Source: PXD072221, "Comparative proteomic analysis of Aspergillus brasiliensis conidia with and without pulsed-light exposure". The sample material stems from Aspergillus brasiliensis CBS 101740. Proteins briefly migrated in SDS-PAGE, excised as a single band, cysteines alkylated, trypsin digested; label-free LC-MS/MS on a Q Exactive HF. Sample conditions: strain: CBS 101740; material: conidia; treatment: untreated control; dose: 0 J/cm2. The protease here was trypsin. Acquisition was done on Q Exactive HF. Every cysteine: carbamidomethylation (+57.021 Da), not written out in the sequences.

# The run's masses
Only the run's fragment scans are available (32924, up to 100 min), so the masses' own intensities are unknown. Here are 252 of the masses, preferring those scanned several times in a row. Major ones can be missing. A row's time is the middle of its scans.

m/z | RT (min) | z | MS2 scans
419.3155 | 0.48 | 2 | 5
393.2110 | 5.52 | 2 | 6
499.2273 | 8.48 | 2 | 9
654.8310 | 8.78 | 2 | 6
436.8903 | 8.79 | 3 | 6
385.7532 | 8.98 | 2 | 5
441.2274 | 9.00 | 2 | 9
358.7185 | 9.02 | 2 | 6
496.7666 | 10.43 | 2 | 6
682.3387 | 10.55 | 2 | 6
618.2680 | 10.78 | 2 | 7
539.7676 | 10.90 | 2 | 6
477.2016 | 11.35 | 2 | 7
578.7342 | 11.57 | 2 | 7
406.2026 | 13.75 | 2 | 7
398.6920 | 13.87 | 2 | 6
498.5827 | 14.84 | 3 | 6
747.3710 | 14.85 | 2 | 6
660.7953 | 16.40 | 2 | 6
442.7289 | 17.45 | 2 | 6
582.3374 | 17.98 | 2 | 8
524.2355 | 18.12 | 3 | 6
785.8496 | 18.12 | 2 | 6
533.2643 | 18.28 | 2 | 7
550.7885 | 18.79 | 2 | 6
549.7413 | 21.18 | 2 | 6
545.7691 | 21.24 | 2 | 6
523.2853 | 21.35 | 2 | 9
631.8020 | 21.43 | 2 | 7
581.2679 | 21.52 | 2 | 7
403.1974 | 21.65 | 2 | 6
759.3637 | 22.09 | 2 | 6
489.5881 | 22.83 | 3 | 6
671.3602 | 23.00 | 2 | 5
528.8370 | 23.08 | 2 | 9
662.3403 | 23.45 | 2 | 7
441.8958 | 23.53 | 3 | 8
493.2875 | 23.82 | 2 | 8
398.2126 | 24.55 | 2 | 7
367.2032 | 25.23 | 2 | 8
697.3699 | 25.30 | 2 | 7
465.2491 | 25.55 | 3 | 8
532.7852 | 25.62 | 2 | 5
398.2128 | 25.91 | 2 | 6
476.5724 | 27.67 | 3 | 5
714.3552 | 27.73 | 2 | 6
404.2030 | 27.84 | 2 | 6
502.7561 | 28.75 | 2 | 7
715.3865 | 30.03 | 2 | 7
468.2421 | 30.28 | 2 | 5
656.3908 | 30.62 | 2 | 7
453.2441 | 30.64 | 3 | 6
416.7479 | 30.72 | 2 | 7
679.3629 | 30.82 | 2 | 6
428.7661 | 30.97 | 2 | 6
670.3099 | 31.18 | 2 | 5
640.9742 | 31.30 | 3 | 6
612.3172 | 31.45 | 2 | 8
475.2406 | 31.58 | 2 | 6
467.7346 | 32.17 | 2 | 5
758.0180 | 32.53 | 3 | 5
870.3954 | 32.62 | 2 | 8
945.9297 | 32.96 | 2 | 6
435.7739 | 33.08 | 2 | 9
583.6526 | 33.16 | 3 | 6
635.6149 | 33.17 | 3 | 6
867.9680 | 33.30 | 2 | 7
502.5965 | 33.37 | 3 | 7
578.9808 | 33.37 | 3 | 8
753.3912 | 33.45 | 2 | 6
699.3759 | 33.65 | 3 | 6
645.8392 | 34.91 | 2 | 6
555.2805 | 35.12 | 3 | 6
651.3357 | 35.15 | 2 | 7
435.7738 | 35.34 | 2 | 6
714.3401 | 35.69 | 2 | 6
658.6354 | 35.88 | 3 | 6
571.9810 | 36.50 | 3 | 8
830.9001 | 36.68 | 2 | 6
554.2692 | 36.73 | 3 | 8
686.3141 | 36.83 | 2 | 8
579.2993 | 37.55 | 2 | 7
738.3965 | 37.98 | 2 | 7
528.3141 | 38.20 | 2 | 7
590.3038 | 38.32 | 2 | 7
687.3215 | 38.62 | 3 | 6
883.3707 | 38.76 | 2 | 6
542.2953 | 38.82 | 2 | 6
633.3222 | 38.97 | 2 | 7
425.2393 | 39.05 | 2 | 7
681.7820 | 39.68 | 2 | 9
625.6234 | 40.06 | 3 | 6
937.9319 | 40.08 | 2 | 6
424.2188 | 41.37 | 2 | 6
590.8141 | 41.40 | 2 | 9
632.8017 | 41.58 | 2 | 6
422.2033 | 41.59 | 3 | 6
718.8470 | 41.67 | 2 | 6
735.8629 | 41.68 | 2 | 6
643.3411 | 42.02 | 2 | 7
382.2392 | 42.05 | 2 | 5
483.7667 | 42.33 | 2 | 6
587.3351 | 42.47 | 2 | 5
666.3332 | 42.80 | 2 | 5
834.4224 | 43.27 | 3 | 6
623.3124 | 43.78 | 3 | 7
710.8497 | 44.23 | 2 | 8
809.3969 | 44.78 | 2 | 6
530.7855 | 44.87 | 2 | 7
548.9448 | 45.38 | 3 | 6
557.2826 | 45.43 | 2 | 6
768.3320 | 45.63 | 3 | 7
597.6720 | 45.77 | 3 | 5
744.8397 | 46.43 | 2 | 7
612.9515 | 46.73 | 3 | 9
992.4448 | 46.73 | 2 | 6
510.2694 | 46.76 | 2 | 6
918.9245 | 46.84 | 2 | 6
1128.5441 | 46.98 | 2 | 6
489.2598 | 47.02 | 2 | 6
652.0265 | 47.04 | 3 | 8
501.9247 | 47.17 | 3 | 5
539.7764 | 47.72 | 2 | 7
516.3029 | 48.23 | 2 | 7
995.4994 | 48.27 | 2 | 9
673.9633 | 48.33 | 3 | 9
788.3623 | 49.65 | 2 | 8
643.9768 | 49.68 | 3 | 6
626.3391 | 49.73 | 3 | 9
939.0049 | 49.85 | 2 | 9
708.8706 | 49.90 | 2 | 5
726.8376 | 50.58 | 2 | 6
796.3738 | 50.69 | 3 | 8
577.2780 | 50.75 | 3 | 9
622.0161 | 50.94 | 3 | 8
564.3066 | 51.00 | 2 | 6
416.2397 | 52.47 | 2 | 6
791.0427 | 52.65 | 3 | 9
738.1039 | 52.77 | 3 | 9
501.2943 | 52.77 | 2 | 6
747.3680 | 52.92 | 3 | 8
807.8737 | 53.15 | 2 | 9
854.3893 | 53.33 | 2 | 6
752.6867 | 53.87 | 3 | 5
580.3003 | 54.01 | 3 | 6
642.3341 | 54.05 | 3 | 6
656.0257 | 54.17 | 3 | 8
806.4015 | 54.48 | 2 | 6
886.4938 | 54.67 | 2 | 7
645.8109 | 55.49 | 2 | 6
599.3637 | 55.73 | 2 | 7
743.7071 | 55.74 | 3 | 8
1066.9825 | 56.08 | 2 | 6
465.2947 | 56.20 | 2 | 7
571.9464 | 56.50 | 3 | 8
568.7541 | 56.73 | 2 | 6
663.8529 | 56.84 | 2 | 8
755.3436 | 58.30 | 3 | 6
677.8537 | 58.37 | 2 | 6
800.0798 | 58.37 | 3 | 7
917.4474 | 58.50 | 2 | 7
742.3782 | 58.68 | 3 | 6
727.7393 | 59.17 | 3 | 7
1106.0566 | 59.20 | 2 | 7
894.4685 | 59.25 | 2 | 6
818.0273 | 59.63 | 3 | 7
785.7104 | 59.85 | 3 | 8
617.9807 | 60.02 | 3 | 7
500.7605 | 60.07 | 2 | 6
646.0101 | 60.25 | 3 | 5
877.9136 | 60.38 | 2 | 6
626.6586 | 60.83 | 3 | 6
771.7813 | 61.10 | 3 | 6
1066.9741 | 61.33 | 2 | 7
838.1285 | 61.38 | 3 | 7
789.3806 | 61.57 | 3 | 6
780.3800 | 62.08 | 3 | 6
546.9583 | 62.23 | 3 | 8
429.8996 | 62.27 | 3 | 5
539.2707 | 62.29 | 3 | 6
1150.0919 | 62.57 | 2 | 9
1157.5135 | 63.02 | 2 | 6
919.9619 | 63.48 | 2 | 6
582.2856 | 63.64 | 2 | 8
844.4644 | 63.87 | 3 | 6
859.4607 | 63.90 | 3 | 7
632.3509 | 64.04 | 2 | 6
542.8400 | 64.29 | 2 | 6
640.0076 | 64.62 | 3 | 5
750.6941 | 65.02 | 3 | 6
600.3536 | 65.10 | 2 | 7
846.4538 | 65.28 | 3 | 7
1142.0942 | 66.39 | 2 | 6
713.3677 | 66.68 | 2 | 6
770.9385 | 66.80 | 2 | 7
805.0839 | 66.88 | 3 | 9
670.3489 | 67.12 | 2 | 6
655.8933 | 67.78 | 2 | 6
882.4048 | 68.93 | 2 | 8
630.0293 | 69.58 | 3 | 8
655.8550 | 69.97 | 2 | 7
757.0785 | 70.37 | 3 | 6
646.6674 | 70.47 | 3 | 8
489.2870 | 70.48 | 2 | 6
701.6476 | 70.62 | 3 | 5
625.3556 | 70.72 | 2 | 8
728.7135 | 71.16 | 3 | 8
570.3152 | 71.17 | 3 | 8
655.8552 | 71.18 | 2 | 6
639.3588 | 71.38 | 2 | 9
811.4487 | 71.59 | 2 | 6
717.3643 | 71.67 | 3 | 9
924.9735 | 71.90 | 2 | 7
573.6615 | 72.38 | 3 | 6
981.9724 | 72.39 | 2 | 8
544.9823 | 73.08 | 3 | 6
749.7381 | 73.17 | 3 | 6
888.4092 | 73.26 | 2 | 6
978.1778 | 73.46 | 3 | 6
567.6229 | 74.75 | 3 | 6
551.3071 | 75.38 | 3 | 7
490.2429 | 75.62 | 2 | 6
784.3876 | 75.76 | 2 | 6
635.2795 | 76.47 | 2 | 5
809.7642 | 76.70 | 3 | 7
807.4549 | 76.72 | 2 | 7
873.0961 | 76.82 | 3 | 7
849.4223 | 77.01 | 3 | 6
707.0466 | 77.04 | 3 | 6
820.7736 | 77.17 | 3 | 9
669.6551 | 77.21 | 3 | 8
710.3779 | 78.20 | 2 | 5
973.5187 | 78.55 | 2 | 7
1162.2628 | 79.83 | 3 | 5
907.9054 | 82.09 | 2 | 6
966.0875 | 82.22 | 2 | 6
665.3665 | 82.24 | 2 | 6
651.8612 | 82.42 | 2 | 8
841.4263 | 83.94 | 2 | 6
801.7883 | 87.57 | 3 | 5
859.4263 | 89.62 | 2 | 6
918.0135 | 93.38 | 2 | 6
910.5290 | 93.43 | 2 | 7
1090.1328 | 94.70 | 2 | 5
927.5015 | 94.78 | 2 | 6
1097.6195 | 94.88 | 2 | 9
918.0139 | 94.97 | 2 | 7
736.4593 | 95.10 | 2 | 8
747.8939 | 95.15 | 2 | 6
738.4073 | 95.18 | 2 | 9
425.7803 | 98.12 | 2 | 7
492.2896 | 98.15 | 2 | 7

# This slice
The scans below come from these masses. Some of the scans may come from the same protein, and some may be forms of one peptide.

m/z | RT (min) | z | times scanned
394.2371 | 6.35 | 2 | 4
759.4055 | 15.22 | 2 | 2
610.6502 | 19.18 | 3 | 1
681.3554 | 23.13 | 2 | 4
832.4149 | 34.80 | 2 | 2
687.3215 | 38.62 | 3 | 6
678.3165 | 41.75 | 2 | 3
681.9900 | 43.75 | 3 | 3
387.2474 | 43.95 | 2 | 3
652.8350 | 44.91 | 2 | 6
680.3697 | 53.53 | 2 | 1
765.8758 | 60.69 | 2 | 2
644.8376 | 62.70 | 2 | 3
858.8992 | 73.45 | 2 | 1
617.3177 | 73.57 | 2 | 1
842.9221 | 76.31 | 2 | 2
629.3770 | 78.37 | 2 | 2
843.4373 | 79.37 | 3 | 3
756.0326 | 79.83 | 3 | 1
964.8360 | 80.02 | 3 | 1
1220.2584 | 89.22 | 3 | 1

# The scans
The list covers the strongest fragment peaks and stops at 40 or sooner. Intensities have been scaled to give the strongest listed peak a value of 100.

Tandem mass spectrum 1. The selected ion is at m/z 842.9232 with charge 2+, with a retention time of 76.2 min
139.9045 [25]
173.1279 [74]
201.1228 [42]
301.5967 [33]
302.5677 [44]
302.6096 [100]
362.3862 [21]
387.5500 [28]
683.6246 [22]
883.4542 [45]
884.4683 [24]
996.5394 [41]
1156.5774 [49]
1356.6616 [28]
Hits: {"SIEAQCLGFEVYLR": "probable, 90%"}
Matched peaks:
139.9045 [25] n/a
173.1279 [74] a_2
201.1228 [42] b_2
301.5967 [33] n/a
302.5677 [44] n/a
302.6096 [100] n/a
362.3862 [21] n/a
387.5500 [28] n/a
683.6246 [22] n/a
883.4542 [45] y_7
884.4683 [24] n/a
996.5394 [41] y_8
1156.5774 [49] y_9
1356.6616 [28] n/a

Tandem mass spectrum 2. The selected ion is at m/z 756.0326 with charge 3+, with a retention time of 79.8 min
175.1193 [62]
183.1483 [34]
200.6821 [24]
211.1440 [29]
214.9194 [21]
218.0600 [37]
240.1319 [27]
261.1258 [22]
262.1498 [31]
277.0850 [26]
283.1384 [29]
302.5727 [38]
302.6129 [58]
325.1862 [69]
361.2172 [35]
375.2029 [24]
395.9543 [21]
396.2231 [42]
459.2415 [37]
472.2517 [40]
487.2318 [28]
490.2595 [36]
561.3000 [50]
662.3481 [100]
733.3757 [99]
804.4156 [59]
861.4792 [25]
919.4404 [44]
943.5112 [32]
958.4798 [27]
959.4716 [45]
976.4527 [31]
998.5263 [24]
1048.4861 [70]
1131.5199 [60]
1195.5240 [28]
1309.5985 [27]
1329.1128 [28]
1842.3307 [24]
Hits: {"GVGCIPINFLM(ox)EDAATAEVSR": "confident, 99%"}
Matched peaks:
175.1193 [62] y_1
183.1483 [34] internal IP-28
200.6821 [24] n/a
211.1440 [29] internal IP
214.9194 [21] n/a
218.0600 [37] internal GC
240.1319 [27] n/a
261.1258 [22] internal LM(ox)
262.1498 [31] y_2
277.0850 [26] internal M(ox)E
283.1384 [29] n/a
302.5727 [38] n/a
302.6129 [58] n/a
325.1862 [69] internal PIN
361.2172 [35] y_3
375.2029 [24] internal INF
395.9543 [21] n/a
396.2231 [42] n/a
459.2415 [37] n/a
472.2517 [40] y_4-18
487.2318 [28] b_5
490.2595 [36] y_4
561.3000 [50] y_5
662.3481 [100] y_6
733.3757 [99] y_7
804.4156 [59] y_8
861.4792 [25] n/a
919.4404 [44] y_9
943.5112 [32] n/a
958.4798 [27] b_9
959.4716 [45] n/a
976.4527 [31] n/a
998.5263 [24] n/a
1048.4861 [70] y_10
1131.5199 [60] y_11-64
1195.5240 [28] y_11
1309.5985 [27] n/a
1329.1128 [28] n/a
1842.3307 [24] n/a

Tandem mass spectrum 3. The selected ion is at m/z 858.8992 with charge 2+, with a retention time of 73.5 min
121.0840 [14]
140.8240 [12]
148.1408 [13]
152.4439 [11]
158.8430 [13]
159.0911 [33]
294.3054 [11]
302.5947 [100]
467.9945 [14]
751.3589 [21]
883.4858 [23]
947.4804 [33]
Hits: {"(pyro)-QVWGNSDPVTLEM(ox)NK": "possible, 60%", "something else": "possible, 40%"}
Matched peaks:
121.0840 [14] n/a
140.8240 [12] n/a
148.1408 [13] n/a
152.4439 [11] n/a
158.8430 [13] n/a
159.0911 [33] immonium W
294.3054 [11] n/a
302.5947 [100] n/a
467.9945 [14] n/a
751.3589 [21] y_6
883.4858 [23] y_8-64
947.4804 [33] y_8

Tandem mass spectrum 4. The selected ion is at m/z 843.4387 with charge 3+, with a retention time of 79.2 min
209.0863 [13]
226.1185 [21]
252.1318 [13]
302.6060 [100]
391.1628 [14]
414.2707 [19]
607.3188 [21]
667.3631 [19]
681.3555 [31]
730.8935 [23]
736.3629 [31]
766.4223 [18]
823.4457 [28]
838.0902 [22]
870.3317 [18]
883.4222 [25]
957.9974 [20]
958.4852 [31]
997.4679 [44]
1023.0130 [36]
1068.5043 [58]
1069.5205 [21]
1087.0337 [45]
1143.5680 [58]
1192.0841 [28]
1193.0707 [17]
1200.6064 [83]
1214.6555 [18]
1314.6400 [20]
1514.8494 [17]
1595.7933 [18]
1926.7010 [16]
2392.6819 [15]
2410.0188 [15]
Hits: {"KNLEEYRPALFVANFEEVFGR": "confident, 99%"}
Matched peaks:
209.0863 [13] n/a
226.1185 [21] b_2-17
252.1318 [13] n/a
302.6060 [100] n/a
391.1628 [14] n/a
414.2707 [19] n/a
607.3188 [21] y_5
667.3631 [19] n/a
681.3555 [31] b_11^2
730.8935 [23] b_12^2
736.3629 [31] y_6
766.4223 [18] b_13^2
823.4457 [28] b_14^2
838.0902 [22] n/a
870.3317 [18] n/a
883.4222 [25] y_7
957.9974 [20] y_16^2
958.4852 [31] n/a
997.4679 [44] y_8
1023.0130 [36] n/a
1068.5043 [58] y_9
1069.5205 [21] n/a
1087.0337 [45] y_18^2
1143.5680 [58] y_19^2
1192.0841 [28] y_20-17^2
1193.0707 [17] n/a
1200.6064 [83] y_20^2
1214.6555 [18] b_10
1314.6400 [20] y_11
1514.8494 [17] n/a
1595.7933 [18] y_14
1926.7010 [16] n/a
2392.6819 [15] n/a
2410.0188 [15] n/a

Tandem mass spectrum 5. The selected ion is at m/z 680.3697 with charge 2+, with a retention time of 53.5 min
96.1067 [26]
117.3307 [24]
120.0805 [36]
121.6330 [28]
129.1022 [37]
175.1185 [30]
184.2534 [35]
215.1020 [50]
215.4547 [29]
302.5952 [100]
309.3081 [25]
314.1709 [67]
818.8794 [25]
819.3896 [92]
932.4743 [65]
Hits: {"DVVILGNVSSEAR isolated at M+1": "probable, 90%"}
Matched peaks:
96.1067 [26] n/a
117.3307 [24] n/a
120.0805 [36] n/a
121.6330 [28] n/a
129.1022 [37] n/a
175.1185 [30] y_1
184.2534 [35] n/a
215.1020 [50] b_2
215.4547 [29] n/a
302.5952 [100] n/a
309.3081 [25] n/a
314.1709 [67] b_3
818.8794 [25] n/a
819.3896 [92] y_8
932.4743 [65] y_9

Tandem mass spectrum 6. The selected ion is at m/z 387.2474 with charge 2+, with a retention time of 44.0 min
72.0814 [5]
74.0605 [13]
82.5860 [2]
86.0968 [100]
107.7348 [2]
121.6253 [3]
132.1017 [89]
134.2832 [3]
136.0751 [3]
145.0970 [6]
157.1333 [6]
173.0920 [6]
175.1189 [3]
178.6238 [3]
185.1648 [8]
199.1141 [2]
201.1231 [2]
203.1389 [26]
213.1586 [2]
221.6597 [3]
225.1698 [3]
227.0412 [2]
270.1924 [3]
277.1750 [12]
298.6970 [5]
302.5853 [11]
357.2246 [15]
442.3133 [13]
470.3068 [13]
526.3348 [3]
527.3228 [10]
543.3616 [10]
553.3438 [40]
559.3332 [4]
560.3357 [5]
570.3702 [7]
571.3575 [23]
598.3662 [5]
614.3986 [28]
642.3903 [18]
Hits: {"RLSITAL": "confident, 98%"}
Matched peaks:
72.0814 [5] n/a
74.0605 [13] immonium T
82.5860 [2] n/a
86.0968 [100] immonium L/I
107.7348 [2] n/a
121.6253 [3] n/a
132.1017 [89] y_1
134.2832 [3] n/a
136.0751 [3] n/a
145.0970 [6] internal TA-28
157.1333 [6] n/a
173.0920 [6] internal TA
175.1189 [3] n/a
178.6238 [3] n/a
185.1648 [8] n/a
199.1141 [2] n/a
201.1231 [2] internal LS
203.1389 [26] y_2
213.1586 [2] n/a
221.6597 [3] n/a
225.1698 [3] n/a
227.0412 [2] n/a
270.1924 [3] b_2
277.1750 [12] b_5-18^2
298.6970 [5] n/a
302.5853 [11] n/a
357.2246 [15] b_3
442.3133 [13] a_4
470.3068 [13] b_4
526.3348 [3] n/a
527.3228 [10] n/a
543.3616 [10] a_5
553.3438 [40] b_5-18
559.3332 [4] n/a
560.3357 [5] n/a
570.3702 [7] n/a
571.3575 [23] b_5
598.3662 [5] n/a
614.3986 [28] a_6
642.3903 [18] b_6

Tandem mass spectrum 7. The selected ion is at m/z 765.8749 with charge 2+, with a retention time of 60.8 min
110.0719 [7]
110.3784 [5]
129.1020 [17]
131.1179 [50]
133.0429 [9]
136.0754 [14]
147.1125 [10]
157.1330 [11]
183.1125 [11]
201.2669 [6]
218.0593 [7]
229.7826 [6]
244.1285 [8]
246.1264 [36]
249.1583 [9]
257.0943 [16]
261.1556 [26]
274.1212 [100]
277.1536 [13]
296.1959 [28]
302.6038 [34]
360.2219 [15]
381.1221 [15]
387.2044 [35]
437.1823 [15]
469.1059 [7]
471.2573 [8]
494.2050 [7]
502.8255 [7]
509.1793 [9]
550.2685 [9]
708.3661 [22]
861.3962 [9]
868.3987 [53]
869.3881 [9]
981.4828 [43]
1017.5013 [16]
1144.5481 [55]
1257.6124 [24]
Hits: {"LCLYLCGYQVNK": "confident, 99%"}
Matched peaks:
110.0719 [7] n/a
110.3784 [5] n/a
129.1020 [17] y_1-18
131.1179 [50] n/a
133.0429 [9] immonium C(cam)
136.0754 [14] immonium Y
147.1125 [10] y_1
157.1330 [11] n/a
183.1125 [11] n/a
201.2669 [6] n/a
218.0593 [7] internal CG
229.7826 [6] n/a
244.1285 [8] y_2-17
246.1264 [36] a_2
249.1583 [9] internal LY-28
257.0943 [16] n/a
261.1556 [26] y_2
274.1212 [100] b_2
277.1536 [13] internal LY
296.1959 [28] n/a
302.6038 [34] n/a
360.2219 [15] y_3
381.1221 [15] internal CGY
387.2044 [35] b_3
437.1823 [15] internal CLY
469.1059 [7] n/a
471.2573 [8] y_4-17
494.2050 [7] internal YLCG
502.8255 [7] n/a
509.1793 [9] internal CGYQ
550.2685 [9] b_4
708.3661 [22] y_6
861.3962 [9] n/a
868.3987 [53] y_7
869.3881 [9] n/a
981.4828 [43] y_8
1017.5013 [16] n/a
1144.5481 [55] y_9
1257.6124 [24] y_10

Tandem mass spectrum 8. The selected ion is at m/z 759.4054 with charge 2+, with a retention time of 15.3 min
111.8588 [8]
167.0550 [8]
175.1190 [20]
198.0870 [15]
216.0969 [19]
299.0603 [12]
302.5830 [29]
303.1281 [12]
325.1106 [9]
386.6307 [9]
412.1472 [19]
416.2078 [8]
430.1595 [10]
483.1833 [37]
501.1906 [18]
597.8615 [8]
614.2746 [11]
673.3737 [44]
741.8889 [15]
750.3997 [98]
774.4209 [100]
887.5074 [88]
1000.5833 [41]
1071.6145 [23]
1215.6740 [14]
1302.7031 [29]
Hits: {"QSSGSALLTGNAGAKR": "confident, 99%"}
Matched peaks:
111.8588 [8] n/a
167.0550 [8] n/a
175.1190 [20] y_1
198.0870 [15] b_2-18
216.0969 [19] b_2
299.0603 [12] n/a
302.5830 [29] n/a
303.1281 [12] b_3
325.1106 [9] n/a
386.6307 [9] n/a
412.1472 [19] n/a
416.2078 [8] n/a
430.1595 [10] b_5-17
483.1833 [37] n/a
501.1906 [18] b_6-17
597.8615 [8] n/a
614.2746 [11] b_7-17
673.3737 [44] y_7
741.8889 [15] n/a
750.3997 [98] parent-18^2
774.4209 [100] y_8
887.5074 [88] y_9
1000.5833 [41] y_10
1071.6145 [23] y_11
1215.6740 [14] y_13
1302.7031 [29] y_14

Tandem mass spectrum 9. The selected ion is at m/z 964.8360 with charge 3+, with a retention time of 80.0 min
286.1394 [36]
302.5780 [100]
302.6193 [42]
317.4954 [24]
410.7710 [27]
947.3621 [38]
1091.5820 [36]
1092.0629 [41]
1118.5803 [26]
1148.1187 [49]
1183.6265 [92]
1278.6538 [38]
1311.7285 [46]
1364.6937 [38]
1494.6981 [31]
Hits: {"ADVFYIQEDTGLQVKPGDLVIVEADR isolated at M+2": "possible, 60%", "something else": "possible, 40%"}
Matched peaks:
286.1394 [36] b_3
302.5780 [100] n/a
302.6193 [42] n/a
317.4954 [24] n/a
410.7710 [27] n/a
947.3621 [38] n/a
1091.5820 [36] y_20^2
1092.0629 [41] n/a
1118.5803 [26] n/a
1148.1187 [49] y_21^2
1183.6265 [92] y_11
1278.6538 [38] n/a
1311.7285 [46] y_12
1364.6937 [38] n/a
1494.6981 [31] n/a

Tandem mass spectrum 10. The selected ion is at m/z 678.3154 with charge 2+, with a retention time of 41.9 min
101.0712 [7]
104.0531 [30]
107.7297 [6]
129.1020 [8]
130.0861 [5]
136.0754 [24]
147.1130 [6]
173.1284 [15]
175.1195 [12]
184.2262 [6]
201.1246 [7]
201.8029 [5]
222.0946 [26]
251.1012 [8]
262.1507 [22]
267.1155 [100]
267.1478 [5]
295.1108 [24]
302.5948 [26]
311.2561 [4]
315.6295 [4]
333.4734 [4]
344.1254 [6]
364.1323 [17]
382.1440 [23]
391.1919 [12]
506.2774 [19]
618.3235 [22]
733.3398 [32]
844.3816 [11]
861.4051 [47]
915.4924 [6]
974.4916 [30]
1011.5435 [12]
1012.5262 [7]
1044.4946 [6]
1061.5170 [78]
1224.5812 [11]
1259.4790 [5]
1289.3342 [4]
Hits: {"MYSLQDNIESR": "confident, 99%"}
Matched peaks:
101.0712 [7] immonium Q
104.0531 [30] immonium M
107.7297 [6] n/a
129.1020 [8] n/a
130.0861 [5] n/a
136.0754 [24] immonium Y
147.1130 [6] n/a
173.1284 [15] internal SL-28
175.1195 [12] y_1
184.2262 [6] n/a
201.1246 [7] internal SL
201.8029 [5] n/a
222.0946 [26] n/a
251.1012 [8] internal YS
262.1507 [22] y_2
267.1155 [100] a_2
267.1478 [5] n/a
295.1108 [24] b_2
302.5948 [26] n/a
311.2561 [4] n/a
315.6295 [4] n/a
333.4734 [4] n/a
344.1254 [6] n/a
364.1323 [17] b_3-18
382.1440 [23] b_3
391.1919 [12] y_3
506.2774 [19] n/a
618.3235 [22] y_5
733.3398 [32] y_6
844.3816 [11] y_7-17
861.4051 [47] y_7
915.4924 [6] n/a
974.4916 [30] y_8
1011.5435 [12] n/a
1012.5262 [7] n/a
1044.4946 [6] y_9-17
1061.5170 [78] y_9
1224.5812 [11] y_10
1259.4790 [5] n/a
1289.3342 [4] n/a

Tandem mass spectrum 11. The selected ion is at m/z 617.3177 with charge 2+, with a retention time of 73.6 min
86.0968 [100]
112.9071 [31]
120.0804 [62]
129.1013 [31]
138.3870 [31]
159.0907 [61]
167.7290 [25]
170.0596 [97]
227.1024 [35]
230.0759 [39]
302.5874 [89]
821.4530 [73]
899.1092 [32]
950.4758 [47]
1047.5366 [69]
Hits: {"WPEATVFRLD": "likely, 75%", "something else": "unlikely, 25%"}
Matched peaks:
86.0968 [100] immonium L/I
112.9071 [31] n/a
120.0804 [62] immonium F
129.1013 [31] n/a
138.3870 [31] n/a
159.0907 [61] immonium W
167.7290 [25] n/a
170.0596 [97] n/a
227.1024 [35] internal PE
230.0759 [39] n/a
302.5874 [89] n/a
821.4530 [73] y_7
899.1092 [32] n/a
950.4758 [47] y_8
1047.5366 [69] y_9

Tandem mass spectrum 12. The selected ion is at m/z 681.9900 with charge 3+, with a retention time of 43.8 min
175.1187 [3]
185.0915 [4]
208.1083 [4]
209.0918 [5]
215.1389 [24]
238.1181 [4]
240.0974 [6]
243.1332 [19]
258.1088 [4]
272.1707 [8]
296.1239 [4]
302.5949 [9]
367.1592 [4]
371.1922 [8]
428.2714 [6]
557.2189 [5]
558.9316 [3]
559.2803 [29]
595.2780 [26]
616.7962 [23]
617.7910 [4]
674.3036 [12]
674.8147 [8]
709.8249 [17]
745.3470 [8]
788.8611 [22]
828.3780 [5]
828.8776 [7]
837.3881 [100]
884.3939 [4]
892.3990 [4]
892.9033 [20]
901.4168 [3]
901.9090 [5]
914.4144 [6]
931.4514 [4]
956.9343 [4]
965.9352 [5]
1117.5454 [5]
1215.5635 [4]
Hits: {"LEQPSAADDSVGMWERPR": "confident, 99%"}
Matched peaks:
175.1187 [3] y_1
185.0915 [4] internal PS
208.1083 [4] n/a
209.0918 [5] n/a
215.1389 [24] a_2
238.1181 [4] n/a
240.0974 [6] internal EQ-18
243.1332 [19] b_2
258.1088 [4] internal EQ
272.1707 [8] y_2
296.1239 [4] n/a
302.5949 [9] n/a
367.1592 [4] n/a
371.1922 [8] b_3
428.2714 [6] y_3
557.2189 [5] internal PSAADD
558.9316 [3] n/a
559.2803 [29] y_9^2
595.2780 [26] n/a
616.7962 [23] y_10^2
617.7910 [4] n/a
674.3036 [12] y_11^2
674.8147 [8] n/a
709.8249 [17] y_12^2
745.3470 [8] y_13^2
788.8611 [22] y_14^2
828.3780 [5] y_15-18^2
828.8776 [7] y_15-17^2
837.3881 [100] y_15^2
884.3939 [4] n/a
892.3990 [4] y_16-18^2
892.9033 [20] y_16-17^2
901.4168 [3] y_16^2
901.9090 [5] n/a
914.4144 [6] n/a
931.4514 [4] y_7
956.9343 [4] y_17-18^2
965.9352 [5] y_17^2
1117.5454 [5] y_9
1215.5635 [4] y_10-17

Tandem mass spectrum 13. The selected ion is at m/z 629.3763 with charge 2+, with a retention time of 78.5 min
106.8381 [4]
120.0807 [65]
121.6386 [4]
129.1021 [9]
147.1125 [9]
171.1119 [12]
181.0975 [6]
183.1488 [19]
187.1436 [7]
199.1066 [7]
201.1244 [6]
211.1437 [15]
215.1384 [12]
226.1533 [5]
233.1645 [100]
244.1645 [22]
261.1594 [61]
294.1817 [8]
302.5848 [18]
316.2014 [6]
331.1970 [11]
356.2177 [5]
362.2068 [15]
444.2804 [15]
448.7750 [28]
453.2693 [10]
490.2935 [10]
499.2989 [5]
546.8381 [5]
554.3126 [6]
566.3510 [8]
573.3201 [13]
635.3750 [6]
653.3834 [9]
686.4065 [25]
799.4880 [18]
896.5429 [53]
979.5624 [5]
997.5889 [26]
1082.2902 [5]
Hits: {"FLTPLLELSPK": "confident, 99%"}
Matched peaks:
106.8381 [4] n/a
120.0807 [65] immonium F
121.6386 [4] n/a
129.1021 [9] y_1-18
147.1125 [9] y_1
171.1119 [12] internal TP-28
181.0975 [6] internal TP-18
183.1488 [19] internal PL-28
187.1436 [7] internal LT-28
199.1066 [7] internal TP
201.1244 [6] internal LS
211.1437 [15] internal PL
215.1384 [12] internal LT
226.1533 [5] y_2-18
233.1645 [100] a_2
244.1645 [22] y_2
261.1594 [61] b_2
294.1817 [8] n/a
302.5848 [18] n/a
316.2014 [6] n/a
331.1970 [11] y_3
356.2177 [5] internal LLE
362.2068 [15] b_3
444.2804 [15] y_4
448.7750 [28] y_8^2
453.2693 [10] internal PLLE
490.2935 [10] y_9-18^2
499.2989 [5] y_9^2
546.8381 [5] y_10-18^2
554.3126 [6] n/a
566.3510 [8] internal PLLEL
573.3201 [13] y_5
635.3750 [6] n/a
653.3834 [9] internal PLLELS
686.4065 [25] y_6
799.4880 [18] y_7
896.5429 [53] y_8
979.5624 [5] n/a
997.5889 [26] y_9
1082.2902 [5] n/a

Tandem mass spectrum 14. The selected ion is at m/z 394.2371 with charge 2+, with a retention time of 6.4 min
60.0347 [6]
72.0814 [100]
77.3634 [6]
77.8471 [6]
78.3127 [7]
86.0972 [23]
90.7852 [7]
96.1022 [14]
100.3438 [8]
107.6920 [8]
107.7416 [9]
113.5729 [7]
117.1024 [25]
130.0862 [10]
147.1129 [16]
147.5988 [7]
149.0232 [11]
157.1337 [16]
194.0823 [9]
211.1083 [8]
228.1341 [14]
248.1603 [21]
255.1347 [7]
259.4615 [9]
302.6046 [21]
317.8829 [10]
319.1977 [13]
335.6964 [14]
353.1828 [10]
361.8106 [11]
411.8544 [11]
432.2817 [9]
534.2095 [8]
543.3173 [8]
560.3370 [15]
Hits: {"VQQIATK": "probable, 90%"}
Matched peaks:
60.0347 [6] n/a
72.0814 [100] immonium V
77.3634 [6] n/a
77.8471 [6] n/a
78.3127 [7] n/a
86.0972 [23] immonium L/I
90.7852 [7] n/a
96.1022 [14] n/a
100.3438 [8] n/a
107.6920 [8] n/a
107.7416 [9] n/a
113.5729 [7] n/a
117.1024 [25] n/a
130.0862 [10] y_1-17
147.1129 [16] y_1
147.5988 [7] n/a
149.0232 [11] n/a
157.1337 [16] n/a
194.0823 [9] n/a
211.1083 [8] b_2-17
228.1341 [14] b_2
248.1603 [21] y_2
255.1347 [7] n/a
259.4615 [9] n/a
302.6046 [21] n/a
317.8829 [10] n/a
319.1977 [13] y_3
335.6964 [14] y_6-18^2
353.1828 [10] n/a
361.8106 [11] n/a
411.8544 [11] n/a
432.2817 [9] y_4
534.2095 [8] n/a
543.3173 [8] y_5-17
560.3370 [15] y_5

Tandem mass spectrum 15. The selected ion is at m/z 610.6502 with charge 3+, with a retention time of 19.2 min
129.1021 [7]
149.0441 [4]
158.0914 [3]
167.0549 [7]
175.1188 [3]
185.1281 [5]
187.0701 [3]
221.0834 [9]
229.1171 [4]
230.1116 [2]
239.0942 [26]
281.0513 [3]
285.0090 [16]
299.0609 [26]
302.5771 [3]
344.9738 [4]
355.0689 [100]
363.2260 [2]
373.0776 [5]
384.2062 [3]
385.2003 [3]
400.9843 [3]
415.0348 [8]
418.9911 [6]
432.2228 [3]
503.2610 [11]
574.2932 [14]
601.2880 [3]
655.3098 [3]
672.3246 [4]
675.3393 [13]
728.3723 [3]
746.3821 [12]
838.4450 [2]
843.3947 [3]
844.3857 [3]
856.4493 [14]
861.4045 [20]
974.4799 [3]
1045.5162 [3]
Hits: {"LAKEGQSAAIDATAAQER": "confident, 99%"}
Matched peaks:
129.1021 [7] n/a
149.0441 [4] n/a
158.0914 [3] y_1-17
167.0549 [7] n/a
175.1188 [3] y_1
185.1281 [5] b_2
187.0701 [3] n/a
221.0834 [9] n/a
229.1171 [4] n/a
230.1116 [2] internal SAA
239.0942 [26] n/a
281.0513 [3] n/a
285.0090 [16] n/a
299.0609 [26] n/a
302.5771 [3] n/a
344.9738 [4] n/a
355.0689 [100] n/a
363.2260 [2] n/a
373.0776 [5] n/a
384.2062 [3] b_8-18^2
385.2003 [3] n/a
400.9843 [3] n/a
415.0348 [8] n/a
418.9911 [6] n/a
432.2228 [3] y_3
503.2610 [11] y_4
574.2932 [14] y_5
601.2880 [3] n/a
655.3098 [3] n/a
672.3246 [4] n/a
675.3393 [13] y_6
728.3723 [3] y_7-18
746.3821 [12] y_7
838.4450 [2] b_9-18
843.3947 [3] y_8-18
844.3857 [3] y_8-17
856.4493 [14] b_9
861.4045 [20] y_8
974.4799 [3] y_9
1045.5162 [3] y_10

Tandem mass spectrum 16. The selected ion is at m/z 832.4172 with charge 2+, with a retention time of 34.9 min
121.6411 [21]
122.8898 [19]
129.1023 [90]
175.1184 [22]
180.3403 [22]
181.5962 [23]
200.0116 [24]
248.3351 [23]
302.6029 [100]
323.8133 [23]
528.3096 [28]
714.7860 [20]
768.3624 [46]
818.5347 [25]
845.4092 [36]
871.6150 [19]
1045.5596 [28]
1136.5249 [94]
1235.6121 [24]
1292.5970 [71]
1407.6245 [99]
Hits: {"KKDGVYQFYSLCR": "confident, 99%"}
Matched peaks:
121.6411 [21] n/a
122.8898 [19] n/a
129.1023 [90] n/a
175.1184 [22] y_1
180.3403 [22] n/a
181.5962 [23] n/a
200.0116 [24] n/a
248.3351 [23] n/a
302.6029 [100] n/a
323.8133 [23] n/a
528.3096 [28] b_5
714.7860 [20] n/a
768.3624 [46] y_12^2
818.5347 [25] n/a
845.4092 [36] y_6
871.6150 [19] n/a
1045.5596 [28] n/a
1136.5249 [94] y_8
1235.6121 [24] n/a
1292.5970 [71] y_10
1407.6245 [99] y_11

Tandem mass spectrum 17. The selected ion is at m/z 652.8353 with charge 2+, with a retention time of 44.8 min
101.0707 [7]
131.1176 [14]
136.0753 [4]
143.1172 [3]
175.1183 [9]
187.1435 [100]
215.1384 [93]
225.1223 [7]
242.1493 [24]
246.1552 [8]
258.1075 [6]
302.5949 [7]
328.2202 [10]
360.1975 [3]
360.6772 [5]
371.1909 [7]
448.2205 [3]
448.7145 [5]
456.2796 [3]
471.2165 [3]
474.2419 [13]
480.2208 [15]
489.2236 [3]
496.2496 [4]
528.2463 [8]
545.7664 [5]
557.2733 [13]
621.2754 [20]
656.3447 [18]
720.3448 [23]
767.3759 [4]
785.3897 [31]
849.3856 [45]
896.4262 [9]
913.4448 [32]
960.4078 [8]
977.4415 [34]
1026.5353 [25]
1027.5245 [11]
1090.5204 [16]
Hits: {"TLLQEVM(ox)NNAR": "confident, 99%"}
Matched peaks:
101.0707 [7] immonium Q
131.1176 [14] n/a
136.0753 [4] n/a
143.1172 [3] n/a
175.1183 [9] y_1
187.1435 [100] a_2
215.1384 [93] b_2
225.1223 [7] n/a
242.1493 [24] internal LQ
246.1552 [8] y_2
258.1075 [6] internal QE
302.5949 [7] n/a
328.2202 [10] b_3
360.1975 [3] y_3
360.6772 [5] y_6^2
371.1909 [7] internal LQE
448.2205 [3] n/a
448.7145 [5] n/a
456.2796 [3] b_4
471.2165 [3] n/a
474.2419 [13] y_4
480.2208 [15] y_8-18^2
489.2236 [3] y_8^2
496.2496 [4] n/a
528.2463 [8] n/a
545.7664 [5] y_9^2
557.2733 [13] y_5-64
621.2754 [20] y_5
656.3447 [18] y_6-64
720.3448 [23] y_6
767.3759 [4] n/a
785.3897 [31] y_7-64
849.3856 [45] y_7
896.4262 [9] n/a
913.4448 [32] y_8-64
960.4078 [8] y_8-17
977.4415 [34] y_8
1026.5353 [25] y_9-64
1027.5245 [11] n/a
1090.5204 [16] y_9

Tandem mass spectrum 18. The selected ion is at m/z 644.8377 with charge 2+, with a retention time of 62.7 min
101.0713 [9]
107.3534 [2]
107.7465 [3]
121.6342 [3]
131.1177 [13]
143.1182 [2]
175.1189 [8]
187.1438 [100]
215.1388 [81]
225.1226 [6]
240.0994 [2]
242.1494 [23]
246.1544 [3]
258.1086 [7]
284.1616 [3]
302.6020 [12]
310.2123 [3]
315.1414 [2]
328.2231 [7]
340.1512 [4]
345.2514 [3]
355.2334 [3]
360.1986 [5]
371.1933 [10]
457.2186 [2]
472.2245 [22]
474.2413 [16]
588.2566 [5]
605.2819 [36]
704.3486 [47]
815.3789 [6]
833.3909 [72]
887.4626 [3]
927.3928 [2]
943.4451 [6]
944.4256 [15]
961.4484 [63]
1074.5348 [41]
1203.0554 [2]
Relative to scan 17, the neutral mass is about 16.00 Da lighter. Recurring here: that scan's b_2, b_3, y_1, y_2, y_3 and y_4. Moved by the same mass: that scan's y_5 to 605.2819, y_6 to 704.3486, y_7 to 833.3909, y_8 to 961.4484, y_9 to 1074.5348.
Hits: {"TLLQEVMNNAR": "confident, 99%"}
Matched peaks:
101.0713 [9] immonium Q
107.3534 [2] n/a
107.7465 [3] n/a
121.6342 [3] n/a
131.1177 [13] n/a
143.1182 [2] n/a
175.1189 [8] y_1
187.1438 [100] a_2
215.1388 [81] b_2
225.1226 [6] n/a
240.0994 [2] internal QE-18
242.1494 [23] internal LQ
246.1544 [3] y_2
258.1086 [7] internal QE
284.1616 [3] n/a
302.6020 [12] n/a
310.2123 [3] b_3-18
315.1414 [2] n/a
328.2231 [7] b_3
340.1512 [4] n/a
345.2514 [3] n/a
355.2334 [3] internal LLQ
360.1986 [5] y_3
371.1933 [10] internal LQE
457.2186 [2] y_4-17
472.2245 [22] y_8-18^2
474.2413 [16] y_4
588.2566 [5] y_5-17
605.2819 [36] y_5
704.3486 [47] y_6
815.3789 [6] y_7-18
833.3909 [72] y_7
887.4626 [3] n/a
927.3928 [2] n/a
943.4451 [6] y_8-18
944.4256 [15] y_8-17
961.4484 [63] y_8
1074.5348 [41] y_9
1203.0554 [2] n/a

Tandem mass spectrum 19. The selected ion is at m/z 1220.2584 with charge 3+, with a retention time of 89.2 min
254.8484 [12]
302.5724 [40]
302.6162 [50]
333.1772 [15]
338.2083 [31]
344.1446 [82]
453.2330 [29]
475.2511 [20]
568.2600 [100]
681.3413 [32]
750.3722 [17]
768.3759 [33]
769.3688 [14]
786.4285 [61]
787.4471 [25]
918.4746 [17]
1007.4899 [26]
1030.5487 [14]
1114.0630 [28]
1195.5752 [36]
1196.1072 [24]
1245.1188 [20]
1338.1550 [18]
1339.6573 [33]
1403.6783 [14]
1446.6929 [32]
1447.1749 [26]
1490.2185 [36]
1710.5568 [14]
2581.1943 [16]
Hits: {"(pyro)-QILDDLSSEGEVYNVFQQSLAGHDLMPTLAAGEK": "probable, 90%"}
Matched peaks:
254.8484 [12] n/a
302.5724 [40] n/a
302.6162 [50] n/a
333.1772 [15] y_3
338.2083 [31] b_3
344.1446 [82] internal LDD
453.2330 [29] b_4
475.2511 [20] y_5
568.2600 [100] b_5
681.3413 [32] b_6
750.3722 [17] b_7-18
768.3759 [33] b_7
769.3688 [14] n/a
786.4285 [61] y_8
787.4471 [25] n/a
918.4746 [17] n/a
1007.4899 [26] y_19^2
1030.5487 [14] y_10
1114.0630 [28] y_21^2
1195.5752 [36] y_22^2
1196.1072 [24] n/a
1245.1188 [20] y_23^2
1338.1550 [18] y_25^2
1339.6573 [33] y_13
1403.6783 [14] n/a
1446.6929 [32] n/a
1447.1749 [26] n/a
1490.2185 [36] n/a
1710.5568 [14] n/a
2581.1943 [16] n/a

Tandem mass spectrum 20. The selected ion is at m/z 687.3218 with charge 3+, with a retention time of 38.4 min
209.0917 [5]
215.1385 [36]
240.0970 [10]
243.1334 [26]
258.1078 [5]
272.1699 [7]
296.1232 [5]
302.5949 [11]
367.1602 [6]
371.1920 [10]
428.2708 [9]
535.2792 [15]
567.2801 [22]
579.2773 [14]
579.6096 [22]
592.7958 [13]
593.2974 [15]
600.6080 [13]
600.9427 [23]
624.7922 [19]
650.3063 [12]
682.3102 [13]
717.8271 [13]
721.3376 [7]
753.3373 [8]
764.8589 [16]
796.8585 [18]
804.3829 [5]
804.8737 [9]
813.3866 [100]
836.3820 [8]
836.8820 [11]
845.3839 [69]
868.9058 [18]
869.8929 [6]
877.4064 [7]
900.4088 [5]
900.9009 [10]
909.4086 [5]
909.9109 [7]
Relative to scan 12, the neutral mass is about 16.00 Da heavier. Recurring here: scan 12's b_2, b_3, y_2 and y_3. Shifted by that mass, divided by the ion's charge: scan 12's y_9^2 to 567.2801, y_10^2 to 624.7922, y_11^2 to 682.3102, y_12^2 to 717.8271, y_13^2 to 753.3373.
Hits: {"LEQPSAADDSVGM(ox)WERPR": "confident, 99%"}
Matched peaks:
209.0917 [5] n/a
215.1385 [36] a_2
240.0970 [10] internal EQ-18
243.1334 [26] b_2
258.1078 [5] internal EQ
272.1699 [7] y_2
296.1232 [5] n/a
302.5949 [11] n/a
367.1602 [6] n/a
371.1920 [10] b_3
428.2708 [9] y_3
535.2792 [15] y_9-64^2
567.2801 [22] y_9^2
579.2773 [14] n/a
579.6096 [22] n/a
592.7958 [13] y_10-64^2
593.2974 [15] y_10-64^2 M+1
600.6080 [13] n/a
600.9427 [23] n/a
624.7922 [19] y_10^2
650.3063 [12] y_11-64^2
682.3102 [13] y_11^2
717.8271 [13] y_12^2
721.3376 [7] n/a
753.3373 [8] y_13^2
764.8589 [16] y_14-64^2
796.8585 [18] y_14^2
804.3829 [5] n/a
804.8737 [9] n/a
813.3866 [100] y_15-64^2
836.3820 [8] y_15-18^2
836.8820 [11] y_15-17^2
845.3839 [69] y_15^2
868.9058 [18] n/a
869.8929 [6] n/a
877.4064 [7] n/a
900.4088 [5] y_16-18^2
900.9009 [10] y_16-17^2
909.4086 [5] y_16^2
909.9109 [7] y_16^2 M+1

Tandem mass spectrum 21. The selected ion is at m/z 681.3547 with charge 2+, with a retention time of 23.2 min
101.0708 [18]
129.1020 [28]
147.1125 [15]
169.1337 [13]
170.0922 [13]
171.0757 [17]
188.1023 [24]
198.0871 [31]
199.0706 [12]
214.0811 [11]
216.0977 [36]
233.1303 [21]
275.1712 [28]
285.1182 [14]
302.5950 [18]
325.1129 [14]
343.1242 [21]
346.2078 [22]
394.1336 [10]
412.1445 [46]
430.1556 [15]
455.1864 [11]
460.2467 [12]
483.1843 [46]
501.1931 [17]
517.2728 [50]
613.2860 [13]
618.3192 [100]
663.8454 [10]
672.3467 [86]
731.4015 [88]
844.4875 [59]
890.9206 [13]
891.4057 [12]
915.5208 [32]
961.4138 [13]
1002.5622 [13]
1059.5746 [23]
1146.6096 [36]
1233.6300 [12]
Against scan 8, this peptide measures about 156.10 Da lighter. The peaks in common include scan 8's b_2. Shifted by that mass: scan 8's y_7 to 517.2728 (y_6 here), y_8 to 618.3192 (y_7 here), y_9 to 731.4015 (y_8 here), y_10 to 844.4875 (y_9 here), y_11 to 915.5208 (y_10 here).
Hits: {"QSSGSALLTGNAGAK": "confident, 99%"}
Matched peaks:
101.0708 [18] a_1
129.1020 [28] y_1-18
147.1125 [15] y_1
169.1337 [13] n/a
170.0922 [13] n/a
171.0757 [17] n/a
188.1023 [24] a_2
198.0871 [31] b_2-18
199.0706 [12] b_2-17
214.0811 [11] n/a
216.0977 [36] b_2
233.1303 [21] n/a
275.1712 [28] y_3
285.1182 [14] b_3-18
302.5950 [18] n/a
325.1129 [14] n/a
343.1242 [21] b_4-17
346.2078 [22] y_4
394.1336 [10] n/a
412.1445 [46] n/a
430.1556 [15] b_5-17
455.1864 [11] n/a
460.2467 [12] y_5
483.1843 [46] n/a
501.1931 [17] b_6-17
517.2728 [50] y_6
613.2860 [13] b_7-18
618.3192 [100] y_7
663.8454 [10] n/a
672.3467 [86] parent-18^2
731.4015 [88] y_8
844.4875 [59] y_9
890.9206 [13] n/a
891.4057 [12] n/a
915.5208 [32] y_10
961.4138 [13] n/a
1002.5622 [13] y_11
1059.5746 [23] y_12
1146.6096 [36] y_13
1233.6300 [12] y_14

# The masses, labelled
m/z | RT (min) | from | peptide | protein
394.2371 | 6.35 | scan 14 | VQQIATK | Nephrocystin 3-like N-terminal domain-containing protein (A0A1L9U5M6)
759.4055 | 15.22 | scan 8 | QSSGSALLTGNAGAKR | Nephrocystin 3-like N-terminal domain-containing protein (A0A1L9U5M6)
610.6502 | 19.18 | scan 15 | LAKEGQSAAIDATAAQER | Nephrocystin 3-like N-terminal domain-containing protein (A0A1L9U5M6)
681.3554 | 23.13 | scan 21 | QSSGSALLTGNAGAK | Nephrocystin 3-like N-terminal domain-containing protein (A0A1L9U5M6)
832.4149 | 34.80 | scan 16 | KKDGVYQFYSLCR | Nephrocystin 3-like N-terminal domain-containing protein (A0A1L9U5M6)
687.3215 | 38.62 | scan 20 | LEQPSAADDSVGM(ox)WERPR | Nephrocystin 3-like N-terminal domain-containing protein (A0A1L9U5M6)
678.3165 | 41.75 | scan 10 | MYSLQDNIESR | Nephrocystin 3-like N-terminal domain-containing protein (A0A1L9U5M6)
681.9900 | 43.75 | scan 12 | LEQPSAADDSVGMWERPR | Nephrocystin 3-like N-terminal domain-containing protein (A0A1L9U5M6)
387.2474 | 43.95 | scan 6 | RLSITAL | Nephrocystin 3-like N-terminal domain-containing protein (A0A1L9U5M6)
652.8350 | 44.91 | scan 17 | TLLQEVM(ox)NNAR | Nephrocystin 3-like N-terminal domain-containing protein (A0A1L9U5M6)
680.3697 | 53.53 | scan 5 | DVVILGNVSSEAR isolated at M+1 | Malate synthase (A0A1L9UBU2)
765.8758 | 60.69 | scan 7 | LCLYLCGYQVNK | Nephrocystin 3-like N-terminal domain-containing protein (A0A1L9U5M6)
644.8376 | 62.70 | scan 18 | TLLQEVMNNAR | Nephrocystin 3-like N-terminal domain-containing protein (A0A1L9U5M6)
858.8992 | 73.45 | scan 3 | (pyro)-QVWGNSDPVTLEM(ox)NK (uncertain) | Nephrocystin 3-like N-terminal domain-containing protein (A0A1L9U5M6), if the peptide is right
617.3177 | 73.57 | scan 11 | WPEATVFRLD (uncertain) | Uncharacterized protein (A0A1L9UST2), if the peptide is right
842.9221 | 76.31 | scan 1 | SIEAQCLGFEVYLR | Uncharacterized protein (A0A1L9UST2)
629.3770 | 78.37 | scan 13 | FLTPLLELSPK | Uncharacterized protein (A0A1L9UST2)
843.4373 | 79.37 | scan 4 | KNLEEYRPALFVANFEEVFGR | Nephrocystin 3-like N-terminal domain-containing protein (A0A1L9U5M6)
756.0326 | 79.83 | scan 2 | GVGCIPINFLM(ox)EDAATAEVSR | Malate synthase (A0A1L9UBU2)
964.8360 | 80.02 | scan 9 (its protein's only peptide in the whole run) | ADVFYIQEDTGLQVKPGDLVIVEADR isolated at M+2 (uncertain) | PSP1 C-terminal domain-containing protein (A0A1L9UU31), if the peptide is right (rests on one peptide)
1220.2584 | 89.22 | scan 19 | (pyro)-QILDDLSSEGEVYNVFQQSLAGHDLMPTLAAGEK | Nephrocystin 3-like N-terminal domain-containing protein (A0A1L9U5M6)

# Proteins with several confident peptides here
- Scans 1 and 13: 2 peptides of Uncharacterized protein (ASPBRDRAFT_147034, A0A1L9UST2). These scans cover residues 654-678 of its 833 residues. Scan 11 may belong here too.
- Scans 2 and 5: 2 peptides of Malate synthase (ASPBRDRAFT_46355, A0A1L9UBU2). These scans cover residues 10-22 and 437-457 of its 542 residues.
- Scans 4, 6, 7, 8, 10, 12, 14, 15, 16, 17, 18, 19, 20 and 21: 12 peptides of Nephrocystin 3-like N-terminal domain-containing protein (ASPBRDRAFT_162737, A0A1L9U5M6). These scans cover residues 1478-1488, 1553-1573, 1579-1612, 1649-1661, 1722-1733, 1749-1759, 1913-1937, 1945-1962 and 1980-2001 of its 2001 residues. Scan 3 may belong here too.